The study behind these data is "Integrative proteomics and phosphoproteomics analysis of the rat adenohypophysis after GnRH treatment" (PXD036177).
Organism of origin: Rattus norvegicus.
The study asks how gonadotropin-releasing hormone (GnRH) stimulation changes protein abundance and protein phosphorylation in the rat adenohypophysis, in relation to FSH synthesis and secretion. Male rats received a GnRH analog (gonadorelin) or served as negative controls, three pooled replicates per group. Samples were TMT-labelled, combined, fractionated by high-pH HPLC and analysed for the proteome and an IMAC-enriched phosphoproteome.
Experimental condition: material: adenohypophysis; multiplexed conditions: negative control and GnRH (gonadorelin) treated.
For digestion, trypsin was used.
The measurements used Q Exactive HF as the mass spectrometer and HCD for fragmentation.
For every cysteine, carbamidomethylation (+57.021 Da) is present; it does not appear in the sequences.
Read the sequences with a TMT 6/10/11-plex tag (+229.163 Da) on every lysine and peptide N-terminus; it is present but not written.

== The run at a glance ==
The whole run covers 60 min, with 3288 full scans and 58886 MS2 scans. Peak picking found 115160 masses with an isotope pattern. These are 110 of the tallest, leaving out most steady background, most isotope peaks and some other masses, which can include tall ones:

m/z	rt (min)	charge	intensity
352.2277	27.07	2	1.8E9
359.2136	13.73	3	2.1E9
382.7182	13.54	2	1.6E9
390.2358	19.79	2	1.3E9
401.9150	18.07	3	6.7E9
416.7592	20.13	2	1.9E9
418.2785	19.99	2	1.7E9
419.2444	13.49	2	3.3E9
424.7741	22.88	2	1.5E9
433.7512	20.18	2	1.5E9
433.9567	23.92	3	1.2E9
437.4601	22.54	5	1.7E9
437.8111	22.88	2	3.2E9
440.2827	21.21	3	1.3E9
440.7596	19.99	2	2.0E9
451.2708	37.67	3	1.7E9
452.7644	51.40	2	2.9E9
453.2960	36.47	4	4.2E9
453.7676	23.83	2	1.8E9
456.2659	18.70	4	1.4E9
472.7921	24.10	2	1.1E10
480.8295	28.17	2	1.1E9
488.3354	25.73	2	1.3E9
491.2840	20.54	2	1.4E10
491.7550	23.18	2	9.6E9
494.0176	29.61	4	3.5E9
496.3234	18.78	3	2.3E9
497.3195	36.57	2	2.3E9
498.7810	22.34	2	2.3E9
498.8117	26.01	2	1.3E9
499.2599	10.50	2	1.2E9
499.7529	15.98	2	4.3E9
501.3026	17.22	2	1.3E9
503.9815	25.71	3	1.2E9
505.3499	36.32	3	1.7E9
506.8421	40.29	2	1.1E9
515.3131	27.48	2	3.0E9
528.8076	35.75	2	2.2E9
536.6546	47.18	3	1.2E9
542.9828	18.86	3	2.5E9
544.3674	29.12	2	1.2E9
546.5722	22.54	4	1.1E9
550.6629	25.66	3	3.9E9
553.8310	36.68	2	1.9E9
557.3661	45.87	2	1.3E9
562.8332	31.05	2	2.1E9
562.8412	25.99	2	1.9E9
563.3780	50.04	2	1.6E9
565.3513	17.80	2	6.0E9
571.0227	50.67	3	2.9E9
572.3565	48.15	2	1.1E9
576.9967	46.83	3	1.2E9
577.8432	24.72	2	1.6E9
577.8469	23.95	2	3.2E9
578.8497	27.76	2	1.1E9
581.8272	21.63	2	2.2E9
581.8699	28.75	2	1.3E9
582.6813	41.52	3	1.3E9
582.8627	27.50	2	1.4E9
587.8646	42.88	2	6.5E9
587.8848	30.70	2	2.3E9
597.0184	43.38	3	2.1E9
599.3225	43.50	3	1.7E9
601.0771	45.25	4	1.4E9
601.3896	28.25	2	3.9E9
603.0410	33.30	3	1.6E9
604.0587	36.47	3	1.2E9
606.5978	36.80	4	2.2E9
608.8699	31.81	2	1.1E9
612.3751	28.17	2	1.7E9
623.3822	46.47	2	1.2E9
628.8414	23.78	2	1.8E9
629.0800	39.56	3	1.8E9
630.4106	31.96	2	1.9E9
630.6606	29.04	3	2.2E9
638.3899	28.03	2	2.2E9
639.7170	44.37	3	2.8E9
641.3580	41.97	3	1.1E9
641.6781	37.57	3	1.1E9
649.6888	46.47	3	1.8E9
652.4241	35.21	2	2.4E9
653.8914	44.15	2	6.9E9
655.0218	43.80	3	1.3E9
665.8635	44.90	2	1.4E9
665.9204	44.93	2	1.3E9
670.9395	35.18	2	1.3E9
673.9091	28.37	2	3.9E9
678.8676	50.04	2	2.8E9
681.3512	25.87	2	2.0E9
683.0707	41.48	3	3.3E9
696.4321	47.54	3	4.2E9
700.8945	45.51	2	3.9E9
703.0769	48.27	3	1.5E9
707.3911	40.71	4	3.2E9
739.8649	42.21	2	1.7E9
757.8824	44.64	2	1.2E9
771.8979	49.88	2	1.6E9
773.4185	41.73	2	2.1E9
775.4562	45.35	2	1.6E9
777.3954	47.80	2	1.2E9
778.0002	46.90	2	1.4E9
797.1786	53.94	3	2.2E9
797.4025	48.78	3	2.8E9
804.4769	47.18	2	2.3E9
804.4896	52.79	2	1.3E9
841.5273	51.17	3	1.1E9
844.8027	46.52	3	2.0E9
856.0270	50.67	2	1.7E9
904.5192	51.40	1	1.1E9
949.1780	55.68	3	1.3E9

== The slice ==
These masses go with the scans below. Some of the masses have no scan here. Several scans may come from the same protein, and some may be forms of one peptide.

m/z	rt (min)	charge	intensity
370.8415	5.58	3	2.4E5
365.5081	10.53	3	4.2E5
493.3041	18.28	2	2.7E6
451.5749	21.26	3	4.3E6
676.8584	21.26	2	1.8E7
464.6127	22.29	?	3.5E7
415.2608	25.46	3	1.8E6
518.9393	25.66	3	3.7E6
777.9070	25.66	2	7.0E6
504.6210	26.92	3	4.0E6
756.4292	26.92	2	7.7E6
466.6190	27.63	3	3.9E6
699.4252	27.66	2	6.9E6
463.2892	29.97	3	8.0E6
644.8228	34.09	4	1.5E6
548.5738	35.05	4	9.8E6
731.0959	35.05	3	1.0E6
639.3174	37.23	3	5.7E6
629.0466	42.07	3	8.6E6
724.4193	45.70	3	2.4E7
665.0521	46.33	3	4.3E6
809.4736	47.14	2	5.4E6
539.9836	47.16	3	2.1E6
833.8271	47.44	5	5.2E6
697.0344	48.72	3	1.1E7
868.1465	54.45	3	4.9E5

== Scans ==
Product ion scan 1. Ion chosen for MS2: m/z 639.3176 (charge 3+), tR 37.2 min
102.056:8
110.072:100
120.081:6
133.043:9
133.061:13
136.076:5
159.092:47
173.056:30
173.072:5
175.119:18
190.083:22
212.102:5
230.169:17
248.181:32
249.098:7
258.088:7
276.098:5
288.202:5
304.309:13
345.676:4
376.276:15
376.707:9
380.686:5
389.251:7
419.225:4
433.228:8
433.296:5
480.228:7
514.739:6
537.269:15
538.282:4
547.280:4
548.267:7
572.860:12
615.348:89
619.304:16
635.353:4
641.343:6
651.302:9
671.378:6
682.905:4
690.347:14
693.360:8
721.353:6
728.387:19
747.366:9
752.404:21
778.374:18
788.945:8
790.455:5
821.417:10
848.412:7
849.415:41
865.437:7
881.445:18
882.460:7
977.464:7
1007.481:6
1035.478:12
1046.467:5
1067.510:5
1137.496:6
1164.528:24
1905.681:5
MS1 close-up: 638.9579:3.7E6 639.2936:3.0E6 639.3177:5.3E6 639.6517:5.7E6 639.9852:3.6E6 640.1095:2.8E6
Peak labels: E immonium 102.056; H immonium 110.072; F immonium 120.081; C(cam) immonium 133.043; W immonium 159.092; y1 175.119; intact tag 230.169; y2 288.202; y6^2 376.707; y3 389.251; b2 537.269; y5 615.348; b9^2 651.302; y12^2 690.347; a4 693.360; b4 721.353; y6 752.404; b5 778.374; a6 821.417; b6 849.415; y7 881.445; b7 1035.478; y8 1067.510; b8 1164.528
Sequence: FCPSGAWEHPETLR
Est. probability: 99%

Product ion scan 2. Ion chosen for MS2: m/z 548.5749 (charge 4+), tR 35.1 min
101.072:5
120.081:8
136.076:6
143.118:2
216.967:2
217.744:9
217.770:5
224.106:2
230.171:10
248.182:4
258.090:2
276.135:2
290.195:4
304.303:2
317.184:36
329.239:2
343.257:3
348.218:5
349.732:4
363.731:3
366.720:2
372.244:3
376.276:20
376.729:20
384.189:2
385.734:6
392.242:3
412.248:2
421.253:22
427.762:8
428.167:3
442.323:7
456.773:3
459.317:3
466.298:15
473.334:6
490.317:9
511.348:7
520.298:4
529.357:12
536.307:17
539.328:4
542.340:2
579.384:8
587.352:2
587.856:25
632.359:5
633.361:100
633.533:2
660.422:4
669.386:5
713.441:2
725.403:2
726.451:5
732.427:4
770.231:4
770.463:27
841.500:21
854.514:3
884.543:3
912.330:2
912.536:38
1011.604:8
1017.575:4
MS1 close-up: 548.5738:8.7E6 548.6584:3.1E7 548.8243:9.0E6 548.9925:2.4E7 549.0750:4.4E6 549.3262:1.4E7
Peak labels: Q immonium 101.072; F immonium 120.081; Y immonium 136.076; intact tag 230.171; b3^2 290.195; b1 329.239; b4^2 363.731; y1 376.276; y6^3 392.242; b5^2 427.762; y4^2 459.317; b2 466.298; y2 473.334; y5^2 539.328; b3 579.384; y6^2 587.856; y7^2 669.386; b4 726.451; b5 854.514; b6 1017.575
Sequence: VHLFQYPCSKPK
Est. probability: 99%

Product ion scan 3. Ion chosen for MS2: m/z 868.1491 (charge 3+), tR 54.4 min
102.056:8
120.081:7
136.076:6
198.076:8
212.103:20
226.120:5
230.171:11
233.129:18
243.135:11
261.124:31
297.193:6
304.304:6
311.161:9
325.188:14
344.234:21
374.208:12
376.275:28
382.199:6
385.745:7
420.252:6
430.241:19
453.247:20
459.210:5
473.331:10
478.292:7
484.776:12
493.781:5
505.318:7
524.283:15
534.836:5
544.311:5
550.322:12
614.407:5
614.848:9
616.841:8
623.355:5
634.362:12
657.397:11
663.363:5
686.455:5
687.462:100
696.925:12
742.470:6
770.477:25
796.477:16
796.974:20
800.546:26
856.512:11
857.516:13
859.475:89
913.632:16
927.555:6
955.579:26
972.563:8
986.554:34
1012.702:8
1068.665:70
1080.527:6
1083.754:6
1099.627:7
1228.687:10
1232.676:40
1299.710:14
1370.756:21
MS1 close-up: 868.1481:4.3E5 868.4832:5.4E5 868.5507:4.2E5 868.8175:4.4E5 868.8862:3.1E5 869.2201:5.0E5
Peak labels: E immonium 102.056; Y immonium 136.076; intact tag 230.171; int. PYL 374.208; y1 376.275; y5^2 430.241; int. SELE 459.210; y2 505.318; b2 544.311; y8^2 616.841; y3 634.362; b3 657.397; b4 770.477; b5 857.516; y5 859.475; y6 972.563; b6 986.554; b7 1099.627; b8 1228.687; y8 1232.676; b9 1299.710; b10 1370.756
Sequence: WQLLSELEAAPYLPQEEK
Est. probability: 99%

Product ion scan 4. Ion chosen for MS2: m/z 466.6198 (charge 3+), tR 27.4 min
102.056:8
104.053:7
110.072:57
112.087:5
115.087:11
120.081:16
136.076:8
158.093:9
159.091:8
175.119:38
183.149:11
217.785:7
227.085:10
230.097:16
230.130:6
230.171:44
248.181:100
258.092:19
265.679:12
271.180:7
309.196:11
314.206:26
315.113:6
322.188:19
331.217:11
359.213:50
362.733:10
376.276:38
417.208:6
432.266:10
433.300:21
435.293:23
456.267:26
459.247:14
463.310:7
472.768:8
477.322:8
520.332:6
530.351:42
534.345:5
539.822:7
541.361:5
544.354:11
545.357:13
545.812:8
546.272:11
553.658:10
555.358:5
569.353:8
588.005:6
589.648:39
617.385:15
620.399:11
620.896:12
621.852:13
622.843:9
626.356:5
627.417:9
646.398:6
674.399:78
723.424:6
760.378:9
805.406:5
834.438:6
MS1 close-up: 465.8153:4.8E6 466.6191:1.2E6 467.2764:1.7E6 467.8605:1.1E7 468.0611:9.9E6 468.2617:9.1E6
Peak labels: E immonium 102.056; intact tag 230.171; y3^2 265.679; y4^2 314.206; b1 331.217; y5^2 362.733; y1 376.276; b2 432.266; y2 433.300; y3 530.351; b3 545.357; a4 646.398; b4 674.399
Sequence: TTIEPPPGK
Est. probability: 99%

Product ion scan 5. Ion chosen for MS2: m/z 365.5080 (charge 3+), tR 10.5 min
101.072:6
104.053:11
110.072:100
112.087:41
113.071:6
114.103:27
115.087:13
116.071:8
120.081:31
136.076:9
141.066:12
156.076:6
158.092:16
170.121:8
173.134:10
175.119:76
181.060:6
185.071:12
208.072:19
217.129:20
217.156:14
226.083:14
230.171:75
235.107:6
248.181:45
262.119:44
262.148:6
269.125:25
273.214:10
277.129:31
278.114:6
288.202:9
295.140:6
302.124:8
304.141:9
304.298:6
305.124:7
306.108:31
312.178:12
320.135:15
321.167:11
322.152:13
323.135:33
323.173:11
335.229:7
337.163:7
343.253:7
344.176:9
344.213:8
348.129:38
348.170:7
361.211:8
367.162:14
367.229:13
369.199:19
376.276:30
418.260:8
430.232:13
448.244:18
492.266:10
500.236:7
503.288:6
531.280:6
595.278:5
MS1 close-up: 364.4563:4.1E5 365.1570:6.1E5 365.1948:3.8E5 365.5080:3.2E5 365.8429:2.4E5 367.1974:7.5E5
Peak labels: M immonium 104.053; H immonium 110.072; R-NH3 immonium 112.087; y1-NH3 158.092; y1 175.119; intact tag 230.171; y2 312.178; p-CH4SO^3 344.176; b1 361.211; y3 369.199; b2-H2O 430.232; b2 448.244; y4 500.236; b3-CH4SO 531.280; b3 595.278
Sequence: MSM(ox)MGHR
Est. probability: 98%

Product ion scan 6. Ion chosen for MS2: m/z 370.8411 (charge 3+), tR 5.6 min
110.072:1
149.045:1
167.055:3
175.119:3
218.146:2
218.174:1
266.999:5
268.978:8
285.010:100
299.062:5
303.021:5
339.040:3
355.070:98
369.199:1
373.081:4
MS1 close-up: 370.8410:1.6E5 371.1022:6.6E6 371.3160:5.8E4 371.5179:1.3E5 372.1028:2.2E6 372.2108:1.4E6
Peak labels: H immonium 110.072; y1 175.119; y3 369.199
Sequence: M(ox)SMM(ox)GHR
Est. probability: 35%
Lower-ranked matches: M(ox)SM(ox)MGHR (confidence 35%); MSM(ox)M(ox)GHR (confidence 20%)

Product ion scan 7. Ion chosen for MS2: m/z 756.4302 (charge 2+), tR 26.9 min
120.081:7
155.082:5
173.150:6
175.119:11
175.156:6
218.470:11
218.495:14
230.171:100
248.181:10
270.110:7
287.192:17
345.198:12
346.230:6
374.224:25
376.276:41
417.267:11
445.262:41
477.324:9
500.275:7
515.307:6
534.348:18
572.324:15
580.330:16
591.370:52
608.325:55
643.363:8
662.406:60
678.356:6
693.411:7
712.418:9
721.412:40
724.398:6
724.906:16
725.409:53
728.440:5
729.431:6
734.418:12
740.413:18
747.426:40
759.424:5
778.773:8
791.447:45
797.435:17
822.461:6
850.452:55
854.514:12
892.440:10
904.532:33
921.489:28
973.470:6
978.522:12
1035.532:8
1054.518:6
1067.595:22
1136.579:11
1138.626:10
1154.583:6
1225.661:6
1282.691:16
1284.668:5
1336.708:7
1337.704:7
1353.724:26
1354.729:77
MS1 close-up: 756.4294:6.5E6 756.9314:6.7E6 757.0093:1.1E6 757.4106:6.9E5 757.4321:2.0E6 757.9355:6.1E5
Peak labels: intact tag 230.171; b1 287.192; a2 346.230; b2 374.224; y1 376.276; a3 417.267; b3 445.262; y2 477.324; y3 534.348; a4 580.330; y4 591.370; b4 608.325; y5 662.406; a5 693.411; b5 721.412; p-H2O^2 747.426; y6 791.447; a6 822.461; b6 850.452; y7 904.532; b7 921.489; b9 1035.532; y8 1067.595; b10 1136.579; y9 1138.626; y10 1225.661
Sequence: GSAYLEAGGTK
Est. probability: 99%

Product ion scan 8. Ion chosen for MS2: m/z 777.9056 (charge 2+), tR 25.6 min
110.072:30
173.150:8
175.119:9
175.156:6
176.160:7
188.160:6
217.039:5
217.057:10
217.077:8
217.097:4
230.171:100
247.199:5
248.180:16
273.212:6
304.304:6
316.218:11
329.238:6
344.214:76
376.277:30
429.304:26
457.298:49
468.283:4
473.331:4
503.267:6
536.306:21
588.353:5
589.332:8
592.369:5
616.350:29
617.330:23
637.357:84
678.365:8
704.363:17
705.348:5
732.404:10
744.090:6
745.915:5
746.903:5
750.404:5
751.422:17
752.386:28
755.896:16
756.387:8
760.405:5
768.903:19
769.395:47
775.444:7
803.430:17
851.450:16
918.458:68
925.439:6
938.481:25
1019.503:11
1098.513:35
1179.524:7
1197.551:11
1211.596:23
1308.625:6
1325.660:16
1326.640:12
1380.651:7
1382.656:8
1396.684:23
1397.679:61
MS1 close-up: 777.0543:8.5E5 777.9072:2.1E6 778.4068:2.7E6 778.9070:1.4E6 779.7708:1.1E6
Peak labels: intact tag 230.171; a1 316.218; b1 344.214; y1 376.277; a2 429.304; b2 457.298; y2 536.306; a3 589.332; b3 617.330; y3 637.357; b4 704.363; y4 752.386; p-H2O^2 768.903; p-NH3^2 769.395; b5 803.430; y5 851.450; b6 918.458; y6 938.481; b7 1019.503; y7 1098.513; b8 1179.524; y8 1211.596
Sequence: NICSVDTCK
Est. probability: 99%

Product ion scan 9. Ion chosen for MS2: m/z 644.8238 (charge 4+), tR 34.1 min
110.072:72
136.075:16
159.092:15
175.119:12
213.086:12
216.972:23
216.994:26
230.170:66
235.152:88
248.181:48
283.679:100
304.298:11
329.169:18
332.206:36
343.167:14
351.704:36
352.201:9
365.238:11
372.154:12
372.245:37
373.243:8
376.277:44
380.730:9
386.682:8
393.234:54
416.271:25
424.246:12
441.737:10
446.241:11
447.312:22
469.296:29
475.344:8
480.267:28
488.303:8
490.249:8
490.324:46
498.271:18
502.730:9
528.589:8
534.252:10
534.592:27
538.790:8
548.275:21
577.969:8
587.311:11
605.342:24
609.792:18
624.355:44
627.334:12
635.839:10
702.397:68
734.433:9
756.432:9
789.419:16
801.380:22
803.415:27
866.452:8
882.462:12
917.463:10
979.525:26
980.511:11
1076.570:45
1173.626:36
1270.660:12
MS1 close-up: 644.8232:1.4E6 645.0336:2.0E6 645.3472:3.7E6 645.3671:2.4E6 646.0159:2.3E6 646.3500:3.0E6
Peak labels: H immonium 110.072; Y immonium 136.075; W immonium 159.092; intact tag 230.170; b4^2 343.167; y4^2 351.704; y1 376.277; b5^2 386.682; y2 490.324; b7-H2O^2 502.730; b12^3 534.592; b3 548.275; y3 605.342; b9-H2O^2 609.792; y4 702.397; y5 789.419; b12^2 801.380
Sequence: CTGHSSYITHLDWSPDNK
Est. probability: 99%

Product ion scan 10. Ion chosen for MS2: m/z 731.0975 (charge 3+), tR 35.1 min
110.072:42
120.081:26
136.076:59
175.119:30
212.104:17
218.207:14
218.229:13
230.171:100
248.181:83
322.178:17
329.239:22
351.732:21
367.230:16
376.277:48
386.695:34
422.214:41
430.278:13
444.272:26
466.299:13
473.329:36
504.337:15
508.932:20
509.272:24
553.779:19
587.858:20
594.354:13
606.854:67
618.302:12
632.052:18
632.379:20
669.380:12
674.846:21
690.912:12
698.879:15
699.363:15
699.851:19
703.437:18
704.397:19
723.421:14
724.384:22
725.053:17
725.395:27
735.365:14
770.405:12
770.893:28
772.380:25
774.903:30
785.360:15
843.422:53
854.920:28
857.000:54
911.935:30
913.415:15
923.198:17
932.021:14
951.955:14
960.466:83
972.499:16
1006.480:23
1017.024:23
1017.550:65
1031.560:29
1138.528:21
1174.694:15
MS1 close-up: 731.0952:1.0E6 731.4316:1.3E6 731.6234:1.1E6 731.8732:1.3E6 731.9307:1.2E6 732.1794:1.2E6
The same neutral mass as scan 2, at another charge and at about the same time. Shared peaks include scan 2's b1, b2, y1, y2, y6^2 and y7^2.
Peak labels: H immonium 110.072; F immonium 120.081; Y immonium 136.076; intact tag 230.171; b1 329.239; y1 376.277; b2 466.299; y2 473.329; y6^2 587.858; y7^2 669.380; y11^2 932.021; y6 1174.694
Sequence: VHLFQYPCSKPK
Est. probability: 99%

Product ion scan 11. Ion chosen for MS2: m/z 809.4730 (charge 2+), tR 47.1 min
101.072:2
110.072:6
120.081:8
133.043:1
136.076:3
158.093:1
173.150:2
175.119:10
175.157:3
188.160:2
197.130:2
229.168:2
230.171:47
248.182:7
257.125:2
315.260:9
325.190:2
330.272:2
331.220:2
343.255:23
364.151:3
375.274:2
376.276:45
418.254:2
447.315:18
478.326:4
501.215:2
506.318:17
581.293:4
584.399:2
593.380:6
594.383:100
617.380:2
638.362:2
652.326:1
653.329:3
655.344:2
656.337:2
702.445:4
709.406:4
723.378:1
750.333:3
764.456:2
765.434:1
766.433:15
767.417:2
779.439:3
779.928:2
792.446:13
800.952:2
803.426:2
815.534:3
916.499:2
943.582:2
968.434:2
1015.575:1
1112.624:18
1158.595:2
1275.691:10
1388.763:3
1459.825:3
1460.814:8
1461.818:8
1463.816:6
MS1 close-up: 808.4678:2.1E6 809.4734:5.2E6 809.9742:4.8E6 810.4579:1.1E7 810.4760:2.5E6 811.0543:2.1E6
Peak labels: Q immonium 101.072; C(cam) immonium 133.043; Y immonium 136.076; y1-NH3 158.093; y1 175.119; intact tag 230.171; a1 315.260; b1 343.255; a2 478.326; b2 506.318; b4 702.445; p-NH3^2 800.952; y6 803.426; y7 916.499; b6 943.582; y8 1015.575; y9 1112.624; y10 1275.691
Sequence: LYPVLQQCLVR
Est. probability: 99%

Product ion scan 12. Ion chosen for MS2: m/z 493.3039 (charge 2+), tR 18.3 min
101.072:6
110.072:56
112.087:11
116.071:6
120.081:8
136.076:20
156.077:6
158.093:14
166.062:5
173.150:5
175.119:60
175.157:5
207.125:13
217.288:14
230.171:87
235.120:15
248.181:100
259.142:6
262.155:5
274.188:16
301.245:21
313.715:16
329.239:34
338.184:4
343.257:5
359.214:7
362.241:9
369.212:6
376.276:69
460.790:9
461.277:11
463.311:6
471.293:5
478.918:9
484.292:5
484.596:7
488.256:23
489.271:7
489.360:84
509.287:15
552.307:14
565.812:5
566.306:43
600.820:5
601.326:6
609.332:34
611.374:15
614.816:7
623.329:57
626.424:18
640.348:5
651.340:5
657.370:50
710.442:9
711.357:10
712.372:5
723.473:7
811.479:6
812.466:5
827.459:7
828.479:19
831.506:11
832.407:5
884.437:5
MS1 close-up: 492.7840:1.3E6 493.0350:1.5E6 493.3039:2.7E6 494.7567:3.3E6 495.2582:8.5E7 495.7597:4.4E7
Peak labels: R-NH3 immonium 112.087; y1-NH3 158.093; y1 175.119; intact tag 230.171; y2-NH3 259.142; a1 301.245; b1 329.239; b4 611.374; y6-NH3 640.348; y6 657.370; b5 710.442
Sequence: VPANVTR
Est. probability: 98%

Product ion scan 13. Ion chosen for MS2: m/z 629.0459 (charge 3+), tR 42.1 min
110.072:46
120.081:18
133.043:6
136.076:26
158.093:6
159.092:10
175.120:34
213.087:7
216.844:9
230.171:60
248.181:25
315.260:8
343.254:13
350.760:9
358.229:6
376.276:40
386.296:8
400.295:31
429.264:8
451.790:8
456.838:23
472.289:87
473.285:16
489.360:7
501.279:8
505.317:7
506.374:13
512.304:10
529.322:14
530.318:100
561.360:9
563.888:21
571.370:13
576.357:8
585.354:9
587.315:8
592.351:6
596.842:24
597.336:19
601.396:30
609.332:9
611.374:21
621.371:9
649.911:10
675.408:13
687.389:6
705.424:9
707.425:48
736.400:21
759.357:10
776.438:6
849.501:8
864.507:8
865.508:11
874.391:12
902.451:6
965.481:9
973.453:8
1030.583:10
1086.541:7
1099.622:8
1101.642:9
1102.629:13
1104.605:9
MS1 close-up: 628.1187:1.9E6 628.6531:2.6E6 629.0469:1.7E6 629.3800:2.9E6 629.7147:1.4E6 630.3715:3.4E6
Peak labels: y1-NH3 158.093; y1 175.120; intact tag 230.171; b2^2 350.760; b3^2 400.295; b4^2 456.838; y4 472.289; b5^2 506.374; b6^2 563.888; y5 587.315; b8^2 649.911; b9^2 707.425; y7 759.357; y8 874.391; y9 973.453; y10 1086.541
Sequence: KLVIVN(deam)GDDPLSR
Est. probability: 99%

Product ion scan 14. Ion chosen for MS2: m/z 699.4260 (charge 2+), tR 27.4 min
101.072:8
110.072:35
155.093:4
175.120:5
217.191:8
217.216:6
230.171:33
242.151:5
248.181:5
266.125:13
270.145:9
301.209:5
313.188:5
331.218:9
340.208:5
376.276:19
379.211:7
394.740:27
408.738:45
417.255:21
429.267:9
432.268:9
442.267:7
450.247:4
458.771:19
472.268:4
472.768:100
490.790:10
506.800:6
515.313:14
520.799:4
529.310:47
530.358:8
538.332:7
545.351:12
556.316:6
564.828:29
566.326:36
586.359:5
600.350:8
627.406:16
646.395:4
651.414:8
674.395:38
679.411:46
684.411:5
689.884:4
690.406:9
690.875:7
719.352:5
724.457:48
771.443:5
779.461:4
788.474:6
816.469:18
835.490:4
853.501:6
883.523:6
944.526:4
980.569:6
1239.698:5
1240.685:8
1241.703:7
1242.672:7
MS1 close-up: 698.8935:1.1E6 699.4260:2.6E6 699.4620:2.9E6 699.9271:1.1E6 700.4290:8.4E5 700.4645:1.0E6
Same neutral mass as scan 4, at another charge and at about the same time. Shared peaks include that scan's b1, b2, b3, b4 and y1.
Peak labels: intact tag 230.171; b1 331.218; y1 376.276; b2 432.268; b3 545.351; y4 627.406; a4 646.395; b4 674.395; y5 724.457; b5 771.443; y6-H2O 835.490; y6 853.501
Sequence: TTIEPPPGK
Est. probability: 99%

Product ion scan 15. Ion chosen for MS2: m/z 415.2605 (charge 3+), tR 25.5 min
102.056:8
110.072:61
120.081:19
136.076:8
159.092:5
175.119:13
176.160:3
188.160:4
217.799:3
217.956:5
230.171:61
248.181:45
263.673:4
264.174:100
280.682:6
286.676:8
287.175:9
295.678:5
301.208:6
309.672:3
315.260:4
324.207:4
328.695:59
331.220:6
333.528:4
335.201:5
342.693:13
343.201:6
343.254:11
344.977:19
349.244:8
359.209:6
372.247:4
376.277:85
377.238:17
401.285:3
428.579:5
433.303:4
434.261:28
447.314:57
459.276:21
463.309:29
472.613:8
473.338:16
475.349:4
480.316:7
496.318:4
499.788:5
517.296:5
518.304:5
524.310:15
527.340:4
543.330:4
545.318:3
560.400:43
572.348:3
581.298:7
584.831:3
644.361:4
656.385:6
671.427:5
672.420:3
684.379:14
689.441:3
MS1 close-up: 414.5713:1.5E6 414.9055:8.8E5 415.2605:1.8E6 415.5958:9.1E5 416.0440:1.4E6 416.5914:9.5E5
Peak labels: E immonium 102.056; intact tag 230.171; a1 315.260; b1 343.254; y1 376.277; y2 447.314; a3 527.340; y3 560.400; a4 656.385; y4-H2O 671.427; y4-NH3 672.420; b4 684.379; y4 689.441
Sequence: LDPELAK
Est. probability: 98%

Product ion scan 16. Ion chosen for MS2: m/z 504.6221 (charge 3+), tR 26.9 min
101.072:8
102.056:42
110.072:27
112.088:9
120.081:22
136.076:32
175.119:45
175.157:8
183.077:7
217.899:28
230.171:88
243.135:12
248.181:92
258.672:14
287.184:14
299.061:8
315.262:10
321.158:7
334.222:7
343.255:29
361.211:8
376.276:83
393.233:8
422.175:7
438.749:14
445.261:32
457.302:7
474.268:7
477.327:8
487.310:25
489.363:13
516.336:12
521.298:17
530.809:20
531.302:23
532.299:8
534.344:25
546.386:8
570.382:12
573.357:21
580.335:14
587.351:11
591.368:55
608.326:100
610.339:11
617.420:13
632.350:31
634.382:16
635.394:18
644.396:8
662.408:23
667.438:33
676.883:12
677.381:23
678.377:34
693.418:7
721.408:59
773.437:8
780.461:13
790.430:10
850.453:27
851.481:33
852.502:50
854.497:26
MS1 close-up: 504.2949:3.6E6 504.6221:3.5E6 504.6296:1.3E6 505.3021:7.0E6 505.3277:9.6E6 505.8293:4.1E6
The same neutral mass as scan 7, at another charge and at about the same time. The peaks in common include that scan's b4, b5, b6, y1, y2, y3, y4 and y5.
Peak labels: E immonium 102.056; Y immonium 136.076; intact tag 230.171; y3-H2O^2 258.672; y4-H2O^2 287.184; y1 376.276; b3 445.261; y2 477.327; y3-H2O 516.336; y3 534.344; y4-H2O 573.357; y4 591.368; b4 608.326; y5-H2O 644.396; y5 662.408; a5 693.418; b5 721.408; y6-H2O 773.437; b6 850.453
Sequence: GSAYLEAGGTK
Est. probability: 99%

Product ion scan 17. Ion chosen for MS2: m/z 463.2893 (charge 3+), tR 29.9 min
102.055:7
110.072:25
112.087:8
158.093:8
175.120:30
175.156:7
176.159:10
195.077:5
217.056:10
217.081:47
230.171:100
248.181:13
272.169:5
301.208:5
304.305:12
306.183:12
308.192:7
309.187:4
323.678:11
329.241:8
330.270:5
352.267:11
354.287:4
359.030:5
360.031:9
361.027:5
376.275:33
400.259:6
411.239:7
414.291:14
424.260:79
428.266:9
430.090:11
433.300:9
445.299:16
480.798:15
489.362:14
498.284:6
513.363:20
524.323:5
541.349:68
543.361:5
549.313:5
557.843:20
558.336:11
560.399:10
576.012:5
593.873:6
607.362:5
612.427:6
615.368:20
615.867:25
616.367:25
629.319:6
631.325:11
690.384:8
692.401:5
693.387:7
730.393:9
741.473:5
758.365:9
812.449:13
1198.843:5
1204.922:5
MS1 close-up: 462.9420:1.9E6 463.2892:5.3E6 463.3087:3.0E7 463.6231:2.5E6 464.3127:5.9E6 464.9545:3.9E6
Peak labels: -
Sequence: unassigned

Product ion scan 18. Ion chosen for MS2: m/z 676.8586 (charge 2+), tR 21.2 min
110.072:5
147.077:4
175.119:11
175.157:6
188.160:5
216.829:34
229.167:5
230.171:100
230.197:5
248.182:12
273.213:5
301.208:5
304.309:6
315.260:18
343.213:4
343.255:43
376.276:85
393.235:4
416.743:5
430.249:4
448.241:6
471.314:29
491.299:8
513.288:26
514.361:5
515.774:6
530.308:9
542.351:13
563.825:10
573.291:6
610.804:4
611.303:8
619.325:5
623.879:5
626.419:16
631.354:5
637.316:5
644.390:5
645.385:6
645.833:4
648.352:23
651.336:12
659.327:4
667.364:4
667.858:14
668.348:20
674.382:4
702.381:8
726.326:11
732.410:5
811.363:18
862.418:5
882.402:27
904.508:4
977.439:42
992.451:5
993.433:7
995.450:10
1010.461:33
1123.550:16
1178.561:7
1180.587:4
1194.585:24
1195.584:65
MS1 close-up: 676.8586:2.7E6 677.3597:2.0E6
Peak labels: intact tag 230.171; a1 315.260; b1 343.255; y1 376.276; b2 471.314; y2 491.299; a3 514.361; b3 542.351; y3 651.336; p-H2O^2 667.858; p-NH3^2 668.348; a4 674.382; b4 702.381; y4 811.363; b5 862.418; y5 882.402; b6 977.439; y6-H2O 992.451; y6-NH3 993.433; y6 1010.461
Sequence: LQACCDK
Est. probability: 85%
Lower-ranked matches: something unlisted (confidence 15%)

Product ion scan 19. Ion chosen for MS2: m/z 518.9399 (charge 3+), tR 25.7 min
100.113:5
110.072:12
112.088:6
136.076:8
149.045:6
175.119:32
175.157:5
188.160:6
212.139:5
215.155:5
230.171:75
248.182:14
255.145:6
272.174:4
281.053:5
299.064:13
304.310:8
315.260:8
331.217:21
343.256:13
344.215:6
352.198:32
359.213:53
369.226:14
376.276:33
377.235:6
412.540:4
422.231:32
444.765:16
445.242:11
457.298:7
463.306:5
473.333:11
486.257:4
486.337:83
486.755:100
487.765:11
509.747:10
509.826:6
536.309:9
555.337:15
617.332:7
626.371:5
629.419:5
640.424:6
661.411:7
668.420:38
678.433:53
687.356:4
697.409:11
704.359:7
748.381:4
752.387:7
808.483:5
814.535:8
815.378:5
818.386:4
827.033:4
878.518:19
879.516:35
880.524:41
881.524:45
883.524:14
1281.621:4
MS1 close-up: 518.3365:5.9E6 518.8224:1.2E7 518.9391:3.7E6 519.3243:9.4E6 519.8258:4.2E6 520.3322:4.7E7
Same neutral mass as scan 8, in a different charge state and at about the same time. Recurring here: that scan's b1, b2, b3, b4, y1, y2 and y4.
Peak labels: intact tag 230.171; b1 344.215; y1 376.276; b2 457.298; y2 536.309; b3 617.332; b4 704.359; y4 752.387
Sequence: NICSVDTCK
Est. probability: 90%
Further peaks fit a co-eluting peptide: EPVLPPR/2 at m/z 518.82, with y1 175.119; y2 272.174; y3 369.226; b3 555.337; b4 668.420; y6 678.433

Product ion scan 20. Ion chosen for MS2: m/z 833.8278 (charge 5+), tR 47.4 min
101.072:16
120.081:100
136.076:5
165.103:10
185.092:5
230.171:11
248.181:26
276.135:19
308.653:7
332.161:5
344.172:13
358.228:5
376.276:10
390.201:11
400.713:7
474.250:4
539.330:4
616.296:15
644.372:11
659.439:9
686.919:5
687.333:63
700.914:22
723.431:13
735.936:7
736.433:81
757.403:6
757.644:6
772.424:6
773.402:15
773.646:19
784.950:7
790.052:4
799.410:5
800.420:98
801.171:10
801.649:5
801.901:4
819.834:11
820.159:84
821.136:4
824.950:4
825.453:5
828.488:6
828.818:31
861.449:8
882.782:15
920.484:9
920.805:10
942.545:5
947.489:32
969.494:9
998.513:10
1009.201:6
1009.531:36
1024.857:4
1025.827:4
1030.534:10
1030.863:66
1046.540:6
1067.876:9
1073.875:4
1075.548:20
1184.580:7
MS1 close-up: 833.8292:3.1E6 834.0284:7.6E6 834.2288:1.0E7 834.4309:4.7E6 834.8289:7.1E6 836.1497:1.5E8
Peak labels: -
Sequence: unassigned

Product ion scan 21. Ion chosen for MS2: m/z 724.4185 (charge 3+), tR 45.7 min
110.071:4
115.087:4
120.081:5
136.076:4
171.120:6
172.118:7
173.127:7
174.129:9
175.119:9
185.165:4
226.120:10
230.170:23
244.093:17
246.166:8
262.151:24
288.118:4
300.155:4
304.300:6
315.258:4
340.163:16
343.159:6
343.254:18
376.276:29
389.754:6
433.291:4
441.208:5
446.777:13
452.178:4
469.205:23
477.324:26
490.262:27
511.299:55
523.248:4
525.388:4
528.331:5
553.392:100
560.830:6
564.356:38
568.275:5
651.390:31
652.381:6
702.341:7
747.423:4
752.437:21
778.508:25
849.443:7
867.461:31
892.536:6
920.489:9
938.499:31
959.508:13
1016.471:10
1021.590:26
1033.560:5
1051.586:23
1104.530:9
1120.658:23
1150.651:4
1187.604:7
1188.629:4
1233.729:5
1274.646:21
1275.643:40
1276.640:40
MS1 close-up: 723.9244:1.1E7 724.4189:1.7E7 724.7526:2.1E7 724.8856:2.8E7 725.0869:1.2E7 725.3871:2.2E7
Peak labels: int. PQ 226.120; intact tag 230.170; int. NE 244.093; int. ADT 288.118; int. IAD 300.155; a1 315.258; int. PQN 340.163; int. NEV 343.159; b1 343.254; y1 376.276; int. PQNE 469.205; y2 477.324; b3 553.392; y3 564.356; int. PQNEV 568.275; y4 651.390; y5 752.437; b5 778.508; y6 867.461; y7-H2O 920.489; y7 938.499; b7 1021.590; y8 1051.586; b8 1120.658; y9 1150.651
Sequence: LPLPQNEVIADTSSTK
Est. probability: 99%

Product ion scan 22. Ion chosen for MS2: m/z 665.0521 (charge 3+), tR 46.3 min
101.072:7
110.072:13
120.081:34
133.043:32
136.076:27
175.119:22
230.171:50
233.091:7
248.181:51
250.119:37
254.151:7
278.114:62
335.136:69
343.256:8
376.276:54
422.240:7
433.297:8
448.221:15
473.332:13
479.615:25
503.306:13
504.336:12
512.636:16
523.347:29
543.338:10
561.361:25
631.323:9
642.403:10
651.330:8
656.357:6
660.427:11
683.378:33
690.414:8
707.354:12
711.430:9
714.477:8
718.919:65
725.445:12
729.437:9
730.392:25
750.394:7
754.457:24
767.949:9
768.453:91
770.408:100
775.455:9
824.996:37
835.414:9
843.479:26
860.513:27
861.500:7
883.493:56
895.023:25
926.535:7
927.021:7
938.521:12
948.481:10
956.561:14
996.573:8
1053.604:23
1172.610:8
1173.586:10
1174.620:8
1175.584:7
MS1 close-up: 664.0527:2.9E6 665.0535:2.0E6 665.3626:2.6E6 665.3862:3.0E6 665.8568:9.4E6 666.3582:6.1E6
Peak labels: Q immonium 101.072; Y immonium 136.076; intact tag 230.171; y1 376.276; y2 504.336; y3 561.361; b4 631.323; y4 660.427; b5 730.392; y5 775.455; b6 843.479; y6 938.521; b7 956.561
Sequence: DTQGVILVYDVGQK
Est. probability: 99%

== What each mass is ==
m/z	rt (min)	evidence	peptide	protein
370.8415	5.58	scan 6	M(ox)SMM(ox)GHR (site uncertain)	Polr2a
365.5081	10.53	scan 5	MSM(ox)MGHR	Polr2a
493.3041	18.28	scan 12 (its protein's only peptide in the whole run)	VPANVTR	Eps8 (rests on one peptide)
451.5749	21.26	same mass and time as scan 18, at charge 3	LQACCDK	-
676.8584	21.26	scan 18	LQACCDK	-
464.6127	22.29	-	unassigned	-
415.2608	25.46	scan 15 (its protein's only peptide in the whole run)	LDPELAK	Myo18b (rests on one peptide)
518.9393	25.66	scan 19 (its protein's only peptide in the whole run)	NICSVDTCK	Exog (rests on one peptide)
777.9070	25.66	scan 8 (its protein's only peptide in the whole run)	NICSVDTCK	Exog (rests on one peptide)
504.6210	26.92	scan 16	GSAYLEAGGTK	Exosc6
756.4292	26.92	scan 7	GSAYLEAGGTK	Exosc6
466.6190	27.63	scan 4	TTIEPPPGK	Eml4
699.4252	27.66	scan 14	TTIEPPPGK	Eml4
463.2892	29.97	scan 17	unassigned	-
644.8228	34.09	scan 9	CTGHSSYITHLDWSPDNK	Eml4
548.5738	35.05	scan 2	VHLFQYPCSKPK	Eml4
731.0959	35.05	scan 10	VHLFQYPCSKPK	Eml4
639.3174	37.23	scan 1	FCPSGAWEHPETLR	Gtf3c2
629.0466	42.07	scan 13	KLVIVN(deam)GDDPLSR	Polr2a
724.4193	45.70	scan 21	LPLPQNEVIADTSSTK	Eml4
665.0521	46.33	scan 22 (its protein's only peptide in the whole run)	DTQGVILVYDVGQK	Dnajc27 (rests on one peptide)
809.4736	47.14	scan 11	LYPVLQQCLVR	Exosc6
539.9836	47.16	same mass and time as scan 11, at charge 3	LYPVLQQCLVR	Exosc6
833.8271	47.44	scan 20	unassigned	-
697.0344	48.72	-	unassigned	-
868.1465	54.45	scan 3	WQLLSELEAAPYLPQEEK	Gtf3c2

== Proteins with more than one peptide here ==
- Scans 1 and 3: 2 peptides of General transcription factor 3C polypeptide 2 (Gtf3c2, A0A8I6A405). These scans cover residues 377-394 and 515-528 of its 954 residues.
- Scans 2, 4, 9, 10, 14 and 21: 4 peptides of Echinoderm microtubule-associated protein-like 4 (Eml4, A0A0G2K2Z0). These scans cover residues 496-504, 728-745, 824-835 and 879-894 of its 979 residues.
- Scans 5, 6 and 13: 2 peptides of DNA-directed RNA polymerase subunit (Polr2a, D4A5A6). These scans cover residues 467-473 and 1019-1031 of its 1970 residues.
- Scans 7, 11 and 16: 2 peptides of Exosome complex component MTR3 (Exosc6, D3ZW38). These scans cover residues 51-61 and 251-261 of its 272 residues.